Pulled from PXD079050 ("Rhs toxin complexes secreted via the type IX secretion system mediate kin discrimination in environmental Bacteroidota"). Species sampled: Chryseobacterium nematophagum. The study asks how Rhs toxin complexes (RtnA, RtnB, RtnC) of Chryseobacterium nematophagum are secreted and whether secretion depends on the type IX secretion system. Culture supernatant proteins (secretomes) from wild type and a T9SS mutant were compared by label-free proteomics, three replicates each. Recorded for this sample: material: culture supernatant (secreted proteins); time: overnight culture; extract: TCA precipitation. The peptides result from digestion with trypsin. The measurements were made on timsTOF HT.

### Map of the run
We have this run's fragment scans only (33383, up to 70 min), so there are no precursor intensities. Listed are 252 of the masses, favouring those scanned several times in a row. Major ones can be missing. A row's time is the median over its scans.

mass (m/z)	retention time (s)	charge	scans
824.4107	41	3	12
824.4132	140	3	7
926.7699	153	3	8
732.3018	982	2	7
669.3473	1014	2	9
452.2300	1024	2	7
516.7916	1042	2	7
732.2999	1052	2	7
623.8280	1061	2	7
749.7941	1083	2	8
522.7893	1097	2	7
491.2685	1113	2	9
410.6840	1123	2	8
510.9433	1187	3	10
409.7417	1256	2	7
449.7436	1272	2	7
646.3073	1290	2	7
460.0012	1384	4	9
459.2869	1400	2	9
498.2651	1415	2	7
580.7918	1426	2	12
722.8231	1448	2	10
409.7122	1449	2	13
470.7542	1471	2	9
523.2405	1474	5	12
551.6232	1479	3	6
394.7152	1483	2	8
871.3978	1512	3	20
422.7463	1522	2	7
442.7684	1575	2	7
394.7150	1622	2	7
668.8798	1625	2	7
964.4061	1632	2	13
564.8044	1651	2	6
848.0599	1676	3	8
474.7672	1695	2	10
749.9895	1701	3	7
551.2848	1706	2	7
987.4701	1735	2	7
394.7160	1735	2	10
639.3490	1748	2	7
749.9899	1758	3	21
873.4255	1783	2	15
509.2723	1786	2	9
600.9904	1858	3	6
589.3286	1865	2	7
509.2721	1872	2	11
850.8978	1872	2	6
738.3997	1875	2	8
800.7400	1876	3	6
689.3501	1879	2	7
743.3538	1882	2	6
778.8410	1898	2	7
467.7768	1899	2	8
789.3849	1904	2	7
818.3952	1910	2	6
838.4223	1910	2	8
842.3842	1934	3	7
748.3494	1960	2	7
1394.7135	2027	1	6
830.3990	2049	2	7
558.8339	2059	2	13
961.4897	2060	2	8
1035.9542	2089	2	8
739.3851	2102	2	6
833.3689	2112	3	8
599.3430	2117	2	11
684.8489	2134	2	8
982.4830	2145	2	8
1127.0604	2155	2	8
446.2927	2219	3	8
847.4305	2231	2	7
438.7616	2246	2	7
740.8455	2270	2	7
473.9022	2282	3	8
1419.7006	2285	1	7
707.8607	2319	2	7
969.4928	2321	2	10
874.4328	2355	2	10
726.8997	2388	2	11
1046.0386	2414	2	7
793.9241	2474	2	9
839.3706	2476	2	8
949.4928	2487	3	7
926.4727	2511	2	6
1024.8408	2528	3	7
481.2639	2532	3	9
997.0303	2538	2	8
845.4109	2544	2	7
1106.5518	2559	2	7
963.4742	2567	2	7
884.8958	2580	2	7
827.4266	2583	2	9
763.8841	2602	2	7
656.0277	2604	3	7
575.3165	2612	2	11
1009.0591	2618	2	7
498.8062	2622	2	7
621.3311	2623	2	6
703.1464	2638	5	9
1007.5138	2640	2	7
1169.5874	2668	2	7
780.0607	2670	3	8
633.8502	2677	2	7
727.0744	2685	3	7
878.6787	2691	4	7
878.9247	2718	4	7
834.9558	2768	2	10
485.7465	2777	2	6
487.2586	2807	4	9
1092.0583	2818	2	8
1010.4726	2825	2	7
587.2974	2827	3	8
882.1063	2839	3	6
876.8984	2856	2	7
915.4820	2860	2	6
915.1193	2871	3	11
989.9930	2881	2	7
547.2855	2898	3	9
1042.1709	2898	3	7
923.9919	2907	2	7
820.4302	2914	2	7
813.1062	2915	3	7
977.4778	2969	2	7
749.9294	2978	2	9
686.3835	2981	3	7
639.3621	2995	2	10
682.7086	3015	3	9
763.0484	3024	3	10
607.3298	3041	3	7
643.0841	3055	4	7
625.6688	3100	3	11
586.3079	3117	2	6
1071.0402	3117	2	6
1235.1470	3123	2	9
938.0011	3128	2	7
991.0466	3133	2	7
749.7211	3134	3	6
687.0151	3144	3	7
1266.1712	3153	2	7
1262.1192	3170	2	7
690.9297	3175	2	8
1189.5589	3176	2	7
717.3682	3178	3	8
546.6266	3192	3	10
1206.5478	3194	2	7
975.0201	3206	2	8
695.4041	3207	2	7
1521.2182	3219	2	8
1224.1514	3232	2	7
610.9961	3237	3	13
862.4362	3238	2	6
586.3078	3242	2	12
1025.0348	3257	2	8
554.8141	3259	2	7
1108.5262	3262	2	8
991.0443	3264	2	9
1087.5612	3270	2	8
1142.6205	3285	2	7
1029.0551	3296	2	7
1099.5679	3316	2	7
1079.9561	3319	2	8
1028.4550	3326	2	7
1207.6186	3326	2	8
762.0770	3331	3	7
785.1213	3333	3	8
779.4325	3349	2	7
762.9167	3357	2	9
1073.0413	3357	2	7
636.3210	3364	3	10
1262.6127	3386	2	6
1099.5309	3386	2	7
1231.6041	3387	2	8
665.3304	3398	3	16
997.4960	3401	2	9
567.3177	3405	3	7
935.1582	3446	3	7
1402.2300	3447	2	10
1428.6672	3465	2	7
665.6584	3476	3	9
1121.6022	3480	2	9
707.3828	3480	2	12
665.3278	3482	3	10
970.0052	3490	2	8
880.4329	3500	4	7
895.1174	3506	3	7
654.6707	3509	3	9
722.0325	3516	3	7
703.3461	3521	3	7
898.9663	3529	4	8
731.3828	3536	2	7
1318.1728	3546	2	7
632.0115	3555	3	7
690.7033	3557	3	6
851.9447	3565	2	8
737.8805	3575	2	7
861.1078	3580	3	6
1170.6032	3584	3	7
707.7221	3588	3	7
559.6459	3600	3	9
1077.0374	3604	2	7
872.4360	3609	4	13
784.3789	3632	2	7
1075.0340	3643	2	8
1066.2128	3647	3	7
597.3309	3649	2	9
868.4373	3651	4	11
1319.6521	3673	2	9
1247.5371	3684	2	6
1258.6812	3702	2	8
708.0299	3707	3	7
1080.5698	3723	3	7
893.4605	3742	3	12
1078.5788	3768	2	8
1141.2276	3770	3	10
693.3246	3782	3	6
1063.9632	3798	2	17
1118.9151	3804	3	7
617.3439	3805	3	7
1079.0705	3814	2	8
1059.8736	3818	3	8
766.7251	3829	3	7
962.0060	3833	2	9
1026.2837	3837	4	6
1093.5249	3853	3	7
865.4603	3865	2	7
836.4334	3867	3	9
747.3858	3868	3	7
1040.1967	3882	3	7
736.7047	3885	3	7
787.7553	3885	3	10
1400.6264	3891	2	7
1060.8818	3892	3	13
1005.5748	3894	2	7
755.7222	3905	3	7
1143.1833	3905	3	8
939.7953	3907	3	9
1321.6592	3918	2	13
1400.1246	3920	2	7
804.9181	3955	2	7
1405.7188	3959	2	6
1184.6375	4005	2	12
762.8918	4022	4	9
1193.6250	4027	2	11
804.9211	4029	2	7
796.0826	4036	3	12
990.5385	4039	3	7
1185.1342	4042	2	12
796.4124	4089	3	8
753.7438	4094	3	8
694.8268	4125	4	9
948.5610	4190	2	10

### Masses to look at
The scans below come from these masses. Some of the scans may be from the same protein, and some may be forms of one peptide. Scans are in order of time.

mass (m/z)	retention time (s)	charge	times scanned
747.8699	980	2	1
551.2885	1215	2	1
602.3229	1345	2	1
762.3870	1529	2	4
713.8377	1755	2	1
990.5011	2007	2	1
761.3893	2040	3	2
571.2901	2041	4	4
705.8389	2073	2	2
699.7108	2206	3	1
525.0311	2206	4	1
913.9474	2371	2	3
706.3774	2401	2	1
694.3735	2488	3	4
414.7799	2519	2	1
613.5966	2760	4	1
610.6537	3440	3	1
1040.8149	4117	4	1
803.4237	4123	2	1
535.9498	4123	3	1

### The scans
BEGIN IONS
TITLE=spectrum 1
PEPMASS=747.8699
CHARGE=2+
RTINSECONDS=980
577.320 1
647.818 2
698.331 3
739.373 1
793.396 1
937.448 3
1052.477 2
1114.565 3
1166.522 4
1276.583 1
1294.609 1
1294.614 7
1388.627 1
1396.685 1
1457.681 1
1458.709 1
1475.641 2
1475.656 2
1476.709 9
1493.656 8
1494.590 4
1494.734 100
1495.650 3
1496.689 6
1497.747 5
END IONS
What it could be:
#1 VTKNDGSSETIESK (prob. 0.90)
From: Dihydrolipoyl dehydrogenase (lpdA, A0A3M7TIV1)
Peak labels: 577.320 -> y5+ | 793.396 -> y7+ | 937.448 -> y9+ | 1052.477 -> y10+ | 1166.522 -> y11+ | 1294.614 -> y12+ | 698.331 -> y13++ | 1494.734 -> prec+

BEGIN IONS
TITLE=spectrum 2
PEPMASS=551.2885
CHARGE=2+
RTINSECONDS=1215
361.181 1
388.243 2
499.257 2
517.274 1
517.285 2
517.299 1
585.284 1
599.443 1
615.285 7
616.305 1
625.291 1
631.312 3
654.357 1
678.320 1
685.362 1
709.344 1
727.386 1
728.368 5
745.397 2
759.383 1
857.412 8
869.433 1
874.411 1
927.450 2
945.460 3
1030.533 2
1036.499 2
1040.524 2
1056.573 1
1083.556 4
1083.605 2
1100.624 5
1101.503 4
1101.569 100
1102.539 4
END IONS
What it could be:
#1 AGVELDERGR (prob. 0.99)
From: Dihydrolipoyl dehydrogenase (lpdA, A0A3M7TIV1)
Peak labels: 388.243 -> y3+ | 517.285 -> y4+ | 745.397 -> y6+ | 1030.533 -> y9+ | 585.284 -> b6+ | 927.450 -> b9+ | 615.285 -> y5-NH3+ | 727.386 -> y6-H2O+ | 728.368 -> y6-NH3+ | 857.412 -> y7-NH3+ | 1101.569 -> prec+

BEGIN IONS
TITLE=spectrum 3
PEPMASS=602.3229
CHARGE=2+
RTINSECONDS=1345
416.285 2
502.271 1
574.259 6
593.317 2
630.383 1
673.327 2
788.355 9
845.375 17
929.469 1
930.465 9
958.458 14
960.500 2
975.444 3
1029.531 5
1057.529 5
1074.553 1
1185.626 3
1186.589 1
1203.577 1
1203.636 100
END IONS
What it could be:
#1 SRASGDVDGLVK (prob. 0.99)
From: Dihydrolipoyl dehydrogenase (lpdA, A0A3M7TIV1)
Peak labels: 416.285 -> y4+ | 630.383 -> y6+ | 960.500 -> y10+ | 574.259 -> b6+ | 673.327 -> b7+ | 788.355 -> b8+ | 845.375 -> b9+ | 958.458 -> b10+ | 1057.529 -> b11+ | 930.465 -> a10+ | 1029.531 -> a11+ | 593.317 -> prec-H2O++ | 1203.636 -> prec+

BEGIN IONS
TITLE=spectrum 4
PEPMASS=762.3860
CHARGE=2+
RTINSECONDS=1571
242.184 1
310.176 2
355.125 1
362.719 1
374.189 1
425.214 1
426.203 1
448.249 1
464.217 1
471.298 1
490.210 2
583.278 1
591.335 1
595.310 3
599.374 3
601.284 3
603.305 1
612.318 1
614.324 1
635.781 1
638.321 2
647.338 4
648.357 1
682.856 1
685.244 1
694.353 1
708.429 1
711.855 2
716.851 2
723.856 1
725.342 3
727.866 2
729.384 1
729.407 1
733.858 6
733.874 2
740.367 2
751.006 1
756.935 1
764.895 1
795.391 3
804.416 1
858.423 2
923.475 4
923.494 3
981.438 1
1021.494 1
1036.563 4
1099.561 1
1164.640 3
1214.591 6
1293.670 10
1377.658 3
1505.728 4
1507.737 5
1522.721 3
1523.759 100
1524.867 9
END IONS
What it could be:
#1 TEEQLKEEGVAYK (prob. 0.99)
From: Dihydrolipoyl dehydrogenase (lpdA, A0A3M7TIV1)
Peak labels: 310.176 -> y2+ | 795.391 -> y7+ | 923.475 -> y8+ | 1036.563 -> y9+ | 1164.640 -> y10+ | 1293.670 -> y11+ | 647.338 -> y11++ | 711.855 -> y12++ | 601.284 -> b5+ | 729.384 -> b6+ | 858.423 -> b7+ | 1214.591 -> b11+ | 1377.658 -> b12+ | 583.278 -> b5-H2O+ | 1523.759 -> prec+

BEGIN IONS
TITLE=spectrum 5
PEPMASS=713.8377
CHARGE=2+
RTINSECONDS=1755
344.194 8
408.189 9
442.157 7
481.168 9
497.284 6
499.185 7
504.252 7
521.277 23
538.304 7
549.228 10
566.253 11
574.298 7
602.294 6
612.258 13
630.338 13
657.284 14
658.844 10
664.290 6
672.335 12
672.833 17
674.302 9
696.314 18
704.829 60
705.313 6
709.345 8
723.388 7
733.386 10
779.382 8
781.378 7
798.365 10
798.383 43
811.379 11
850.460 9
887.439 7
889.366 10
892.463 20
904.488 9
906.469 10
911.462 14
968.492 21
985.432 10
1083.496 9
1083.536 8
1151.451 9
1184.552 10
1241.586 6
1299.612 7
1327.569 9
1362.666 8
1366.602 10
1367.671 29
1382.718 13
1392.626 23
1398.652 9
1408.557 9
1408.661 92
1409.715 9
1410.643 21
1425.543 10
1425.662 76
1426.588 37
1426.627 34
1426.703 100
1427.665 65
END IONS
What it could be:
#1 QNTDGINYLM[Oxidation]NK (prob. 0.99)
From: Dihydrolipoyl dehydrogenase (lpdA, A0A3M7TIV1)
Peak labels: 408.189 -> y3+ | 521.277 -> y4+ | 798.383 -> y6+ | 911.462 -> y7+ | 968.492 -> y8+ | 1083.496 -> y9+ | 1184.552 -> y10+ | 344.194 -> y3-CH4SO+ | 504.252 -> y4-NH3+ | 904.488 -> y8-CH4SO+ | 442.157 -> b4-NH3+ | 499.185 -> b5-NH3+ | 612.258 -> b6-NH3+ | 889.366 -> b8-NH3+ | 704.829 -> prec-H2O++ | 705.313 -> prec-NH3++

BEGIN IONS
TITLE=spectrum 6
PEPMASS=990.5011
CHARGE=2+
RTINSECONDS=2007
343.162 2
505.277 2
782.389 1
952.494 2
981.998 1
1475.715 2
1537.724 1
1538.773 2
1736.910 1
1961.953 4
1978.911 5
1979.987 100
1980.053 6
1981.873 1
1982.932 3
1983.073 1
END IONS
What it could be:
#1 NEVVKQNTDGINYLMNK (prob. 0.90)
From: Dihydrolipoyl dehydrogenase (lpdA, A0A3M7TIV1)
Peak labels: 505.277 -> y4+ | 782.389 -> y6+ | 952.494 -> y8+ | 1538.773 -> y13+ | 1736.910 -> y15+ | 343.162 -> b3+ | 1475.715 -> b13+ | 1979.987 -> prec+

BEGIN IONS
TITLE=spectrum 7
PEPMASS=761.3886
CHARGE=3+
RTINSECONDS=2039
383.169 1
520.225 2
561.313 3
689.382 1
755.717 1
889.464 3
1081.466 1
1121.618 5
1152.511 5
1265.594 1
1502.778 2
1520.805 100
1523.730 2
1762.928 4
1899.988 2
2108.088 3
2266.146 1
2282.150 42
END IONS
What it could be:
#1 SSHAHPTYAEAIKEAALDATAK (prob. 0.90)
From: Dihydrolipoyl dehydrogenase (lpdA, A0A3M7TIV1)
Peak labels: 689.382 -> y7+ | 889.464 -> y9+ | 1762.928 -> y17+ | 1899.988 -> y18+ | 2108.088 -> y20+ | 383.169 -> b4+ | 520.225 -> b5+ | 1081.466 -> b10+ | 1152.511 -> b11+ | 1265.594 -> b12+ | 755.717 -> prec-NH3+++ | 2282.150 -> prec+

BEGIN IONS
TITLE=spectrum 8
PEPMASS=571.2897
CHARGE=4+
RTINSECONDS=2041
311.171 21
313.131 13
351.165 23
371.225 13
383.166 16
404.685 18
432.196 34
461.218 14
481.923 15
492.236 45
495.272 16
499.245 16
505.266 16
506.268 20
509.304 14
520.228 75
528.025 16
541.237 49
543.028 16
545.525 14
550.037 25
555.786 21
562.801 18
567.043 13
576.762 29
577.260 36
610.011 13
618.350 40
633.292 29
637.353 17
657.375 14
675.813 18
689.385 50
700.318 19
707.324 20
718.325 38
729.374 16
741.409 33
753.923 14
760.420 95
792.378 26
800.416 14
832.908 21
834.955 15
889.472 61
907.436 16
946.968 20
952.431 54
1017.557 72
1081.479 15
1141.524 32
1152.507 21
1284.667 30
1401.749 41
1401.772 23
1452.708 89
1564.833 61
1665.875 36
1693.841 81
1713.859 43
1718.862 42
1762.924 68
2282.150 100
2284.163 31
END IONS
The same neutral mass as scan 7, in a different charge state and at about the same time. Recurring here: scan 7's b4+, b5+, b10+, b11+, y7+, y9+ and y17+.
What it could be:
#1 SSHAHPTYAEAIKEAALDATAK (prob. 0.99)
From: Dihydrolipoyl dehydrogenase (lpdA, A0A3M7TIV1)
Peak labels: 505.266 -> y5+ | 618.350 -> y6+ | 689.385 -> y7+ | 760.420 -> y8+ | 889.472 -> y9+ | 1017.557 -> y10+ | 1401.749 -> y14+ | 1564.833 -> y15+ | 1665.875 -> y16+ | 1762.924 -> y17+ | 383.166 -> b4+ | 520.228 -> b5+ | 718.325 -> b7+ | 952.431 -> b9+ | 1081.479 -> b10+ | 541.237 -> b10++ | 1152.507 -> b11+ | 576.762 -> b11++ | 633.292 -> b12++ | 832.908 -> b16++ | 946.968 -> b18++ | 700.318 -> b7-H2O+ | 432.196 -> b8-H2O++ | 492.236 -> a5+ | 567.043 -> prec-NH3++++ | 2282.150 -> prec+ | 577.260 -> b11++ M+1

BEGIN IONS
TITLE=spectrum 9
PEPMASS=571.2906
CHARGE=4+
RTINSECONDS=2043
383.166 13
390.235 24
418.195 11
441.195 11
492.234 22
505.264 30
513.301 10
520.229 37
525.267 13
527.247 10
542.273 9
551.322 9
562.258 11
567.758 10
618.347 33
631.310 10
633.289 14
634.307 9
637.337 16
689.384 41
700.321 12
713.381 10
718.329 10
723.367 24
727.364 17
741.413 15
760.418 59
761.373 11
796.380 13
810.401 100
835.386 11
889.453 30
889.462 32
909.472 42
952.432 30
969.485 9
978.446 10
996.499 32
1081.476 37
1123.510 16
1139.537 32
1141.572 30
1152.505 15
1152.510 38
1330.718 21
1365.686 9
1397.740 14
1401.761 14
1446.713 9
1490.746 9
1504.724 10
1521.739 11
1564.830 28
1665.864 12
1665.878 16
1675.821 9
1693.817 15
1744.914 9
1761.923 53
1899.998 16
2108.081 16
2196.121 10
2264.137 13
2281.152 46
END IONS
The same precursor as scan 8 and at about the same time. Recurring here: that scan's y5+, y6+, y7+, y8+, y9+, y14+, y15+ and y16+.
What it could be:
#1 SSHAHPTYAEAIKEAALDATAK (prob. 0.99)
From: Dihydrolipoyl dehydrogenase (lpdA, A0A3M7TIV1)
Peak labels: 390.235 -> y4+ | 505.264 -> y5+ | 618.347 -> y6+ | 689.384 -> y7+ | 760.418 -> y8+ | 889.462 -> y9+ | 1330.718 -> y13+ | 1401.761 -> y14+ | 1564.830 -> y15+ | 1665.864 -> y16+ | 1899.998 -> y18+ | 2108.081 -> y20+ | 383.166 -> b4+ | 520.229 -> b5+ | 718.329 -> b7+ | 441.195 -> b8++ | 952.432 -> b9+ | 1081.476 -> b10+ | 1152.505 -> b11+ | 633.289 -> b12++ | 889.453 -> b17++ | 1744.914 -> y17-H2O+ | 700.321 -> b7-H2O+ | 567.758 -> b11-H2O++ | 1504.724 -> b14-H2O+ | 492.234 -> a5+ | 1141.572 -> prec++

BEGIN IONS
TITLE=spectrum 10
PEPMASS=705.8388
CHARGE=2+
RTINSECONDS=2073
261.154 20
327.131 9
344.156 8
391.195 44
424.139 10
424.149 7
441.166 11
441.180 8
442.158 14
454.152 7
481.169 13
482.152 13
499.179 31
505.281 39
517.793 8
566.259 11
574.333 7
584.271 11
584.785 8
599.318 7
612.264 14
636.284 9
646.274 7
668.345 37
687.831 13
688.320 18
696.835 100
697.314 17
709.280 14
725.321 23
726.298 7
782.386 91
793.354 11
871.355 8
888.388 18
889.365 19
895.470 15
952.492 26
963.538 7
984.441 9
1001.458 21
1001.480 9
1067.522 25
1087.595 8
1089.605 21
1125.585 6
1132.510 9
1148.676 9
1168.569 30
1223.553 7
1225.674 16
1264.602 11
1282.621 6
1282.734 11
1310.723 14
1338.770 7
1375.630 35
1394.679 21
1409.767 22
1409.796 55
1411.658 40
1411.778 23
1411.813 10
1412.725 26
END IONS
Relative to scan 5, the neutral mass is about 16.00 Da lighter. Shifted by that mass: that scan's y4+ to 505.281, y6+ to 782.386, y7+ to 895.470, y8+ to 952.492, y9+ to 1067.522.
What it could be:
#1 QNTDGINYLMNK (prob. 0.99)
From: Dihydrolipoyl dehydrogenase (lpdA, A0A3M7TIV1)
Peak labels: 261.154 -> y2+ | 505.281 -> y4+ | 668.345 -> y5+ | 782.386 -> y6+ | 895.470 -> y7+ | 952.492 -> y8+ | 1067.522 -> y9+ | 1168.569 -> y10+ | 584.785 -> y10++ | 1282.621 -> y11+ | 344.156 -> b3+ | 1264.602 -> y11-H2O+ | 327.131 -> b3-NH3+ | 441.166 -> b4-H2O+ | 442.158 -> b4-NH3+ | 499.179 -> b5-NH3+ | 612.264 -> b6-NH3+ | 725.321 -> b7-H2O+ | 726.298 -> b7-NH3+ | 888.388 -> b8-H2O+ | 889.365 -> b8-NH3+ | 1001.458 -> b9-H2O+ | 1132.510 -> b10-H2O+ | 696.835 -> prec-H2O++ | 697.314 -> prec-NH3++ | 391.195 -> int. INY

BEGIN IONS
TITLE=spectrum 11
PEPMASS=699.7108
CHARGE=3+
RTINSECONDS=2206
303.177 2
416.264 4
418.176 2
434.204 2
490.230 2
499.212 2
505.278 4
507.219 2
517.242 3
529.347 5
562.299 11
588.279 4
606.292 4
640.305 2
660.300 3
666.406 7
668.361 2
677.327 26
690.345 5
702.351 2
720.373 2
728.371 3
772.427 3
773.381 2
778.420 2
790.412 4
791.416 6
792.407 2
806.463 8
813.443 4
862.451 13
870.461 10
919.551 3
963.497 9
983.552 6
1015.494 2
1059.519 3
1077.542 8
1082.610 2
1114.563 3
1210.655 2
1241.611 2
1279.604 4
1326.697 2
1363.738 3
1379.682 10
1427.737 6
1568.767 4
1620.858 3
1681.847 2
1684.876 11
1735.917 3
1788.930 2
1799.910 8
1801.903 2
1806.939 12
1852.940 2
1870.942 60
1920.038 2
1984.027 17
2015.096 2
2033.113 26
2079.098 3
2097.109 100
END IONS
What it could be:
#1 IIADEKTDEVLGM[Oxidation]HIIGAR (prob. 0.99)
From: Dihydrolipoyl dehydrogenase (lpdA, A0A3M7TIV1)
Peak labels: 303.177 -> y3+ | 416.264 -> y4+ | 529.347 -> y5+ | 666.406 -> y6+ | 813.443 -> y7+ | 870.461 -> y8+ | 983.552 -> y9+ | 1082.610 -> y10+ | 1326.697 -> y12+ | 1427.737 -> y13+ | 778.420 -> y14++ | 1684.876 -> y15+ | 1799.910 -> y16+ | 1870.942 -> y17+ | 1984.027 -> y18+ | 1015.494 -> b9+ | 1114.563 -> b10+ | 1568.767 -> b14+ | 1681.847 -> b15+ | 806.463 -> y8-CH4SO+ | 919.551 -> y9-CH4SO+ | 1363.738 -> y13-CH4SO+ | 1806.939 -> y17-CH4SO+ | 1852.940 -> y17-H2O+ | 1920.038 -> y18-CH4SO+ | 2097.109 -> prec+

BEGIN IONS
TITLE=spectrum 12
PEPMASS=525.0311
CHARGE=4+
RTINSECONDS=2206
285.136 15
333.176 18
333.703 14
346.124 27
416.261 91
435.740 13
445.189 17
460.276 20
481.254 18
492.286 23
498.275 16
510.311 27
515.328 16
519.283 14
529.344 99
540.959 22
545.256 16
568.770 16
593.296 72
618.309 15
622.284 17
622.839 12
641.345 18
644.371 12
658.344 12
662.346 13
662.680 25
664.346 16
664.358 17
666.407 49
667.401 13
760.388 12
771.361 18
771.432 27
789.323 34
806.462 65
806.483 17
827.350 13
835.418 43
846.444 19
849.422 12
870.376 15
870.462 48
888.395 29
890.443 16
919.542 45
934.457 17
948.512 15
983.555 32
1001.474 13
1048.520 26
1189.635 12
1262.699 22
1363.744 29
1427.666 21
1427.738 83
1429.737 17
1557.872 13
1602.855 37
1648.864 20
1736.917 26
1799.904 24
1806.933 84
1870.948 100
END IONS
The same neutral mass as scan 11, at another charge and at about the same time. Recurring here: scan 11's y4+, y5+, y6+, y8+, y9+, y13+, y16+ and y17+.
What it could be:
#1 IIADEKTDEVLGM[Oxidation]HIIGAR (prob. 0.99)
From: Dihydrolipoyl dehydrogenase (lpdA, A0A3M7TIV1)
Peak labels: 416.261 -> y4+ | 529.344 -> y5+ | 666.407 -> y6+ | 333.703 -> y6++ | 870.462 -> y8+ | 435.740 -> y8++ | 983.555 -> y9+ | 492.286 -> y9++ | 1427.738 -> y13+ | 519.283 -> y14+++ | 1799.904 -> y16+ | 1870.948 -> y17+ | 771.432 -> b7+ | 806.462 -> y8-CH4SO+ | 1262.699 -> y12-CH4SO+ | 1363.744 -> y13-CH4SO+ | 1806.933 -> y17-CH4SO+ | 346.124 -> int. TDE

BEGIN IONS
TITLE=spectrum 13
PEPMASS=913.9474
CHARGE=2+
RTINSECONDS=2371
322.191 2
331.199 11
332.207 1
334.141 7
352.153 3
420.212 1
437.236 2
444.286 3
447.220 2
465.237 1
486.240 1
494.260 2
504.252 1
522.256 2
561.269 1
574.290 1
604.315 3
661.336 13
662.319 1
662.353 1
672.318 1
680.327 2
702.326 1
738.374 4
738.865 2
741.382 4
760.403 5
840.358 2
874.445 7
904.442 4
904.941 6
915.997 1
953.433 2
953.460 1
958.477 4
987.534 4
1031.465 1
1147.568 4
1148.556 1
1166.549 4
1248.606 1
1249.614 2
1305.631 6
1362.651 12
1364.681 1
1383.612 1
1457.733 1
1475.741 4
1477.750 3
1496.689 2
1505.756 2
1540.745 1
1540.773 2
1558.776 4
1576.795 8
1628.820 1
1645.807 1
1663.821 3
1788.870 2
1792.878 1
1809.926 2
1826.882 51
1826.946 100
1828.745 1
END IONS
What it could be:
#1 YSTLGGTC[Carbamidomethyl]LNVGC[Carbamidomethyl]IPSK (prob. 0.99)
From: Dihydrolipoyl dehydrogenase (lpdA, A0A3M7TIV1)
Peak labels: 331.199 -> y3+ | 444.286 -> y4+ | 604.315 -> y5+ | 661.336 -> y6+ | 760.403 -> y7+ | 874.445 -> y8+ | 987.534 -> y9+ | 1147.568 -> y10+ | 574.290 -> y10++ | 1248.606 -> y11+ | 1305.631 -> y12+ | 1362.651 -> y13+ | 1475.741 -> y14+ | 738.374 -> y14++ | 1576.795 -> y15+ | 1663.821 -> y16+ | 352.153 -> b3+ | 465.237 -> b4+ | 522.256 -> b5+ | 680.327 -> b7+ | 840.358 -> b8+ | 953.433 -> b9+ | 1166.549 -> b11+ | 1383.612 -> b13+ | 1496.689 -> b14+ | 1457.733 -> y14-H2O+ | 1558.776 -> y15-H2O+ | 1645.807 -> y16-H2O+ | 334.141 -> b3-H2O+ | 447.220 -> b4-H2O+ | 504.252 -> b5-H2O+ | 561.269 -> b6-H2O+ | 662.319 -> b7-H2O+ | 1148.556 -> b11-H2O+ | 494.260 -> a5+ | 904.941 -> prec-H2O++ | 1826.882 -> prec+

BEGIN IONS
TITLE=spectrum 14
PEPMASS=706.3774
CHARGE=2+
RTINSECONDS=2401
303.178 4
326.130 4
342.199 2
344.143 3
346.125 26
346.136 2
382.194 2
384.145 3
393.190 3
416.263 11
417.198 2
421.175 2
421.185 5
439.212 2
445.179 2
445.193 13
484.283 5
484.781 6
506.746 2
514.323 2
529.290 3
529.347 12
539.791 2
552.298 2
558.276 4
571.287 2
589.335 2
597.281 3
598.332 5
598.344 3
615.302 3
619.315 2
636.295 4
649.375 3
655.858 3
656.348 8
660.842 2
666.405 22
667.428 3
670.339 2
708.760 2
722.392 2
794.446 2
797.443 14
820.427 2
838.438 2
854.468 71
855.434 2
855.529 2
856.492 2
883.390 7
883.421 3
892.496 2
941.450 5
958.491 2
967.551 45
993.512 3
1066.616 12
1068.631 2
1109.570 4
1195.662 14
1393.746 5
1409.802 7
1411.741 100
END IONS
Relative to scan 12, this peptide measures about 685.36 Da lighter. Shared peaks include that scan's y4+, y5+ and y6+.
What it could be:
#1 TDEVLGMHIIGAR (prob. 0.99)
From: Dihydrolipoyl dehydrogenase (lpdA, A0A3M7TIV1)
Peak labels: 303.178 -> y3+ | 416.263 -> y4+ | 529.347 -> y5+ | 666.405 -> y6+ | 797.443 -> y7+ | 854.468 -> y8+ | 967.551 -> y9+ | 484.283 -> y9++ | 1066.616 -> y10+ | 1195.662 -> y11+ | 598.332 -> y11++ | 655.858 -> y12++ | 346.125 -> b3+ | 445.193 -> b4+ | 558.276 -> b5+ | 615.302 -> b6+ | 883.390 -> b8+ | 1109.570 -> b10+ | 619.315 -> b12++ | 649.375 -> y6-NH3+ | 589.335 -> y11-H2O++ | 597.281 -> b6-H2O+ | 417.198 -> a4+ | 1411.741 -> prec+ | 326.130 -> int. GMH | 344.143 -> int. DEV | 382.194 -> int. MHI | 439.212 -> int. LGMH

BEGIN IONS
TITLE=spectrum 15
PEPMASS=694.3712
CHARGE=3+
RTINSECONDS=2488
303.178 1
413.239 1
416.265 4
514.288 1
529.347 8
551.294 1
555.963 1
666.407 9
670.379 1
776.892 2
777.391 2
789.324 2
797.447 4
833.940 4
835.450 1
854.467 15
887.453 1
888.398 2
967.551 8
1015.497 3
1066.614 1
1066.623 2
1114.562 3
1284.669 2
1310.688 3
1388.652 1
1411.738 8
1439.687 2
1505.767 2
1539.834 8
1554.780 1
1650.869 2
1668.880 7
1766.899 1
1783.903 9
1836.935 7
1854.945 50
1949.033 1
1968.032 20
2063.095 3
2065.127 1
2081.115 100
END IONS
Against scan 12, the neutral mass is about 16.00 Da lighter. Recurring here: that scan's y4+, y5+ and y6+. Moved by the same mass: that scan's y8+ to 854.467, y9+ to 967.551, y13+ to 1411.738, y16+ to 1783.903, y17+ to 1854.945.
What it could be:
#1 IIADEKTDEVLGMHIIGAR (prob. 0.99)
From: Dihydrolipoyl dehydrogenase (lpdA, A0A3M7TIV1)
Peak labels: 303.178 -> y3+ | 416.265 -> y4+ | 529.347 -> y5+ | 666.407 -> y6+ | 797.447 -> y7+ | 854.467 -> y8+ | 967.551 -> y9+ | 1066.623 -> y10+ | 1310.688 -> y12+ | 1411.738 -> y13+ | 1539.834 -> y14+ | 1668.880 -> y15+ | 1783.903 -> y16+ | 1854.945 -> y17+ | 1968.032 -> y18+ | 413.239 -> b4+ | 670.379 -> b6+ | 1015.497 -> b9+ | 1114.562 -> b10+ | 1284.669 -> b12+ | 776.892 -> b14++ | 1650.869 -> y15-H2O+ | 1836.935 -> y17-H2O+ | 2081.115 -> prec+ | 777.391 -> b14++ M+1

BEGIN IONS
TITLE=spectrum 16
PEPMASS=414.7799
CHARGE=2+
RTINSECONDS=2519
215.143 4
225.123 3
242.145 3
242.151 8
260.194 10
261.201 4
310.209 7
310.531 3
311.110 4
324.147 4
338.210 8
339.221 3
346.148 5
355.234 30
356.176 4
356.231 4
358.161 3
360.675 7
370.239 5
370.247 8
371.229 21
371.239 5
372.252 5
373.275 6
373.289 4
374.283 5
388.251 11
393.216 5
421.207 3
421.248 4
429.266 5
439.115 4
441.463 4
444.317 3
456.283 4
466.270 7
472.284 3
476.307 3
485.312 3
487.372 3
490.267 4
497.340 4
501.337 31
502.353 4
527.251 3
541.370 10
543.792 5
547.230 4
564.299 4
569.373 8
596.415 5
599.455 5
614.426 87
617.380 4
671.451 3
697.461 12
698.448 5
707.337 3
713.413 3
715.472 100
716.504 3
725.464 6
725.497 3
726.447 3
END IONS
What it could be:
#1 ITIIGIAK (prob. 0.60)
From: UvrABC system protein C (uvrC, A0A3M7LE07), if the peptide is right
Peak labels: 388.251 -> y4+ | 501.337 -> y5+ | 614.426 -> y6+ | 715.472 -> y7+ | 215.143 -> b2+ | 370.247 -> y4-H2O+ | 371.229 -> y4-NH3+ | 697.461 -> y7-H2O+ | 698.448 -> y7-NH3+ | 310.209 -> b3-H2O+ | 242.151 -> int. GIA | 355.234 -> int. IGIA

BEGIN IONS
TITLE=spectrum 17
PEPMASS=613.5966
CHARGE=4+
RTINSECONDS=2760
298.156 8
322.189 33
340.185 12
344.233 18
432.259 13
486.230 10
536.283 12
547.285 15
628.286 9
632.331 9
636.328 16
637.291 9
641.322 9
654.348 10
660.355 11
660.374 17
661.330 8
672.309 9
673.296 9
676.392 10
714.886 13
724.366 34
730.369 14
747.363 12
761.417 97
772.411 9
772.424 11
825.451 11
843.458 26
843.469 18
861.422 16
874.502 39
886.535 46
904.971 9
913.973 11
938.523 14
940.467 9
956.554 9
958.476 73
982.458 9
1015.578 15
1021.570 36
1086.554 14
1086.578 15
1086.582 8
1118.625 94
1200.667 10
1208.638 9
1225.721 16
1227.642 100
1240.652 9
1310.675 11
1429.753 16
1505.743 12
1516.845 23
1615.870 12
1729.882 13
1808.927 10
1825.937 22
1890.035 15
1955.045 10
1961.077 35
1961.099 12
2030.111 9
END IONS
What it could be:
#1 YTIIATGSKPSTLPFITLDKER (prob. 0.90)
From: Dihydrolipoyl dehydrogenase (lpdA, A0A3M7TIV1)
Peak labels: 432.259 -> y3+ | 547.285 -> y4+ | 660.374 -> y5+ | 761.417 -> y6+ | 874.502 -> y7+ | 1021.570 -> y8+ | 1118.625 -> y9+ | 1516.845 -> y13+ | 1890.035 -> y17+ | 1961.077 -> y18+

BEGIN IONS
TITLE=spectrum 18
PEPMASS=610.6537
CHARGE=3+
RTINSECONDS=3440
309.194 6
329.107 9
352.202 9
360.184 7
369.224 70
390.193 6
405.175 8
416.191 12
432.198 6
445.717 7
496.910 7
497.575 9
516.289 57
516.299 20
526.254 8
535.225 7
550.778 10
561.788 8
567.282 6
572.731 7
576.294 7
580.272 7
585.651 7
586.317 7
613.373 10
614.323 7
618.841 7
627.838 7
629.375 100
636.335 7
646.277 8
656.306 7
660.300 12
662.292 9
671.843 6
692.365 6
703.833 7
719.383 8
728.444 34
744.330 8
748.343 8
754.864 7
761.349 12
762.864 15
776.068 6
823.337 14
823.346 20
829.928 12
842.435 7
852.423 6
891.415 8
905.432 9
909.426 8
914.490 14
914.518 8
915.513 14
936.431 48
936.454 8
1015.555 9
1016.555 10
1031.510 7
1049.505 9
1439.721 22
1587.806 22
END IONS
What it could be: unidentified

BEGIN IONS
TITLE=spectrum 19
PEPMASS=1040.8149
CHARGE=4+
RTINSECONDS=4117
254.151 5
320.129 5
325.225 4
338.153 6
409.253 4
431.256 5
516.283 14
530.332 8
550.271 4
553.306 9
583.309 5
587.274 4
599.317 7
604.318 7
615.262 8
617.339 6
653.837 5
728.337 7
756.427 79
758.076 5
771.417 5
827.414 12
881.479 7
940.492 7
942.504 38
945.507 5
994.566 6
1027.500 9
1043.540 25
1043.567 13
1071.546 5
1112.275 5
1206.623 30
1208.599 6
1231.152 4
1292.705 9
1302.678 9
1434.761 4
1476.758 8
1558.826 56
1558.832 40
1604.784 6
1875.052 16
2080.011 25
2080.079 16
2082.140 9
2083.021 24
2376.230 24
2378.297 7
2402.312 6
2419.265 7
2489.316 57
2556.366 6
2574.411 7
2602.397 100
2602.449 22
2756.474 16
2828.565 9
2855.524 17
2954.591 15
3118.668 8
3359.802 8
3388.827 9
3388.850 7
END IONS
What it could be:
#1 AEEEGVLVAEILAGQKPHINYNLIPGVVYTWPEVAGVGK (prob. 0.90)
From: Dihydrolipoyl dehydrogenase (lpdA, A0A3M7TIV1)
Peak labels: 431.256 -> y5+ | 530.332 -> y6+ | 756.427 -> y8+ | 942.504 -> y9+ | 1043.540 -> y10+ | 1206.623 -> y11+ | 1558.826 -> y15+ | 615.262 -> b6+ | 728.337 -> b7+ | 827.414 -> b8+ | 1027.500 -> b10+ | 2376.230 -> b22+ | 2489.316 -> b23+ | 2602.397 -> b24+ | 2756.474 -> b26+ | 2855.524 -> b27+ | 2954.591 -> b28+ | 771.417 -> y15-NH3++ | 1558.832 -> y29-NH3++ | 1292.705 -> b24-H2O++ | 254.151 -> int. PGV | 516.283 -> int. PGVVY

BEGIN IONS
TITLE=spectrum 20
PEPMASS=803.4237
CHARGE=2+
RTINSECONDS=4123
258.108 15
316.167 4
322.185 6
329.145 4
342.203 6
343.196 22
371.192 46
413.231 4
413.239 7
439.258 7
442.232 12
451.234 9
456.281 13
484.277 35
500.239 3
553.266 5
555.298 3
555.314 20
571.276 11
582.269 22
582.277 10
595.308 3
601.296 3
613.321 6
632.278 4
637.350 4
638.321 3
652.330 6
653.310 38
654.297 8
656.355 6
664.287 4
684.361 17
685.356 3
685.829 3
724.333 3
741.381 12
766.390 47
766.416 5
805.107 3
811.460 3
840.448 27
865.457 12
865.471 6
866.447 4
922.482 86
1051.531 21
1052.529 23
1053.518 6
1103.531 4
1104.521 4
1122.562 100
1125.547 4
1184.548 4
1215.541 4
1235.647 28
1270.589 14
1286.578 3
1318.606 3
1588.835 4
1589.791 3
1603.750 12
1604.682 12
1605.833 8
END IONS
What it could be:
#1 AADLIAEGVIAMEFR (prob. 0.99)
From: Dihydrolipoyl dehydrogenase (lpdA, A0A3M7TIV1)
Peak labels: 322.185 -> y2+ | 451.234 -> y3+ | 582.269 -> y4+ | 653.310 -> y5+ | 766.390 -> y6+ | 865.457 -> y7+ | 922.482 -> y8+ | 1051.531 -> y9+ | 1122.562 -> y10+ | 1235.647 -> y11+ | 258.108 -> b3+ | 371.192 -> b4+ | 484.277 -> b5+ | 555.314 -> b6+ | 684.361 -> b7+ | 741.381 -> b8+ | 840.448 -> b9+ | 553.266 -> y10-NH3++ | 343.196 -> a4+ | 456.281 -> a5+ | 1605.833 -> prec+ | 316.167 -> int. IAM | 342.203 -> int. DLI | 413.239 -> int. ADLI | 1052.529 -> y9+ M+1

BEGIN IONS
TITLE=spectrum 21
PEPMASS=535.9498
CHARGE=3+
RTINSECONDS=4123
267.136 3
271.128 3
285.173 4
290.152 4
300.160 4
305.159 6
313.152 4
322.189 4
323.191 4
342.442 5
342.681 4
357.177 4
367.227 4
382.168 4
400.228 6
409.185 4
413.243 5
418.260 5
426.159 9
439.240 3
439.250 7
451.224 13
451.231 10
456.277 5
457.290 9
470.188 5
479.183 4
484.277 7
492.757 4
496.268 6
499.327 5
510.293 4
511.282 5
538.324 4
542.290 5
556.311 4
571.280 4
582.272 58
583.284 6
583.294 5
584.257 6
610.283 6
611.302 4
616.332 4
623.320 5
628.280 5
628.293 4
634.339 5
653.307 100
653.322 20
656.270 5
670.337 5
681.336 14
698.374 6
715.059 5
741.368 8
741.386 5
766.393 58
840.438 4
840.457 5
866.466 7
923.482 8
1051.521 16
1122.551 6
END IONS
The same neutral mass as scan 20, at another charge and at about the same time. The peaks in common include scan 20's b9+, y2+, y3+, y4+, y5+, y6+, y9+ and y10+.
What it could be:
#1 AADLIAEGVIAMEFR (prob. 0.99)
From: Dihydrolipoyl dehydrogenase (lpdA, A0A3M7TIV1)
Peak labels: 322.189 -> y2+ | 451.231 -> y3+ | 582.272 -> y4+ | 653.307 -> y5+ | 766.393 -> y6+ | 1051.521 -> y9+ | 1122.551 -> y10+ | 484.277 -> b5+ | 741.386 -> b8+ | 840.438 -> b9+ | 305.159 -> y2-NH3+ | 357.177 -> int. AEGV | 413.243 -> int. ADLI

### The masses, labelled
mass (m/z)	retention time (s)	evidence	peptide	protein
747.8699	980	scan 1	VTKNDGSSETIESK	lpdA
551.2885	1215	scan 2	AGVELDERGR	lpdA
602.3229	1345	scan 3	SRASGDVDGLVK	lpdA
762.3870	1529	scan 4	TEEQLKEEGVAYK	lpdA
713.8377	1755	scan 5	QNTDGINYLM[Oxidation]NK	lpdA
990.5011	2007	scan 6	NEVVKQNTDGINYLMNK	lpdA
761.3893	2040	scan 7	SSHAHPTYAEAIKEAALDATAK	lpdA
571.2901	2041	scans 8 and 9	SSHAHPTYAEAIKEAALDATAK	lpdA
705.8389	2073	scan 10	QNTDGINYLMNK	lpdA
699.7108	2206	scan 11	IIADEKTDEVLGM[Oxidation]HIIGAR	lpdA
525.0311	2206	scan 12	IIADEKTDEVLGM[Oxidation]HIIGAR	lpdA
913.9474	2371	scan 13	YSTLGGTC[Carbamidomethyl]LNVGC[Carbamidomethyl]IPSK	lpdA
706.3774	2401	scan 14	TDEVLGMHIIGAR	lpdA
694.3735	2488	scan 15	IIADEKTDEVLGMHIIGAR	lpdA
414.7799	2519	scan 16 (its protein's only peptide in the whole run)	ITIIGIAK (uncertain)	uvrC, if the peptide is right (rests on one peptide)
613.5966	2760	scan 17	YTIIATGSKPSTLPFITLDKER	lpdA
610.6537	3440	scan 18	not assigned	-
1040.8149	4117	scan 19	AEEEGVLVAEILAGQKPHINYNLIPGVVYTWPEVAGVGK	lpdA
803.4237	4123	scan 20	AADLIAEGVIAMEFR	lpdA
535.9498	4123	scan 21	AADLIAEGVIAMEFR	lpdA

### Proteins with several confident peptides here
- Scans 1, 2, 3, 4, 5, 6, 7, 8, 9, 10, 11, 12, 13, 14, 15, 17, 19, 20 and 21: 13 peptides of Dihydrolipoyl dehydrogenase (lpdA, A0A3M7TIV1). These scans cover residues 35-51, 89-105, 125-160, 285-294, 324-375, 387-432 and 441-462 of its 467 residues.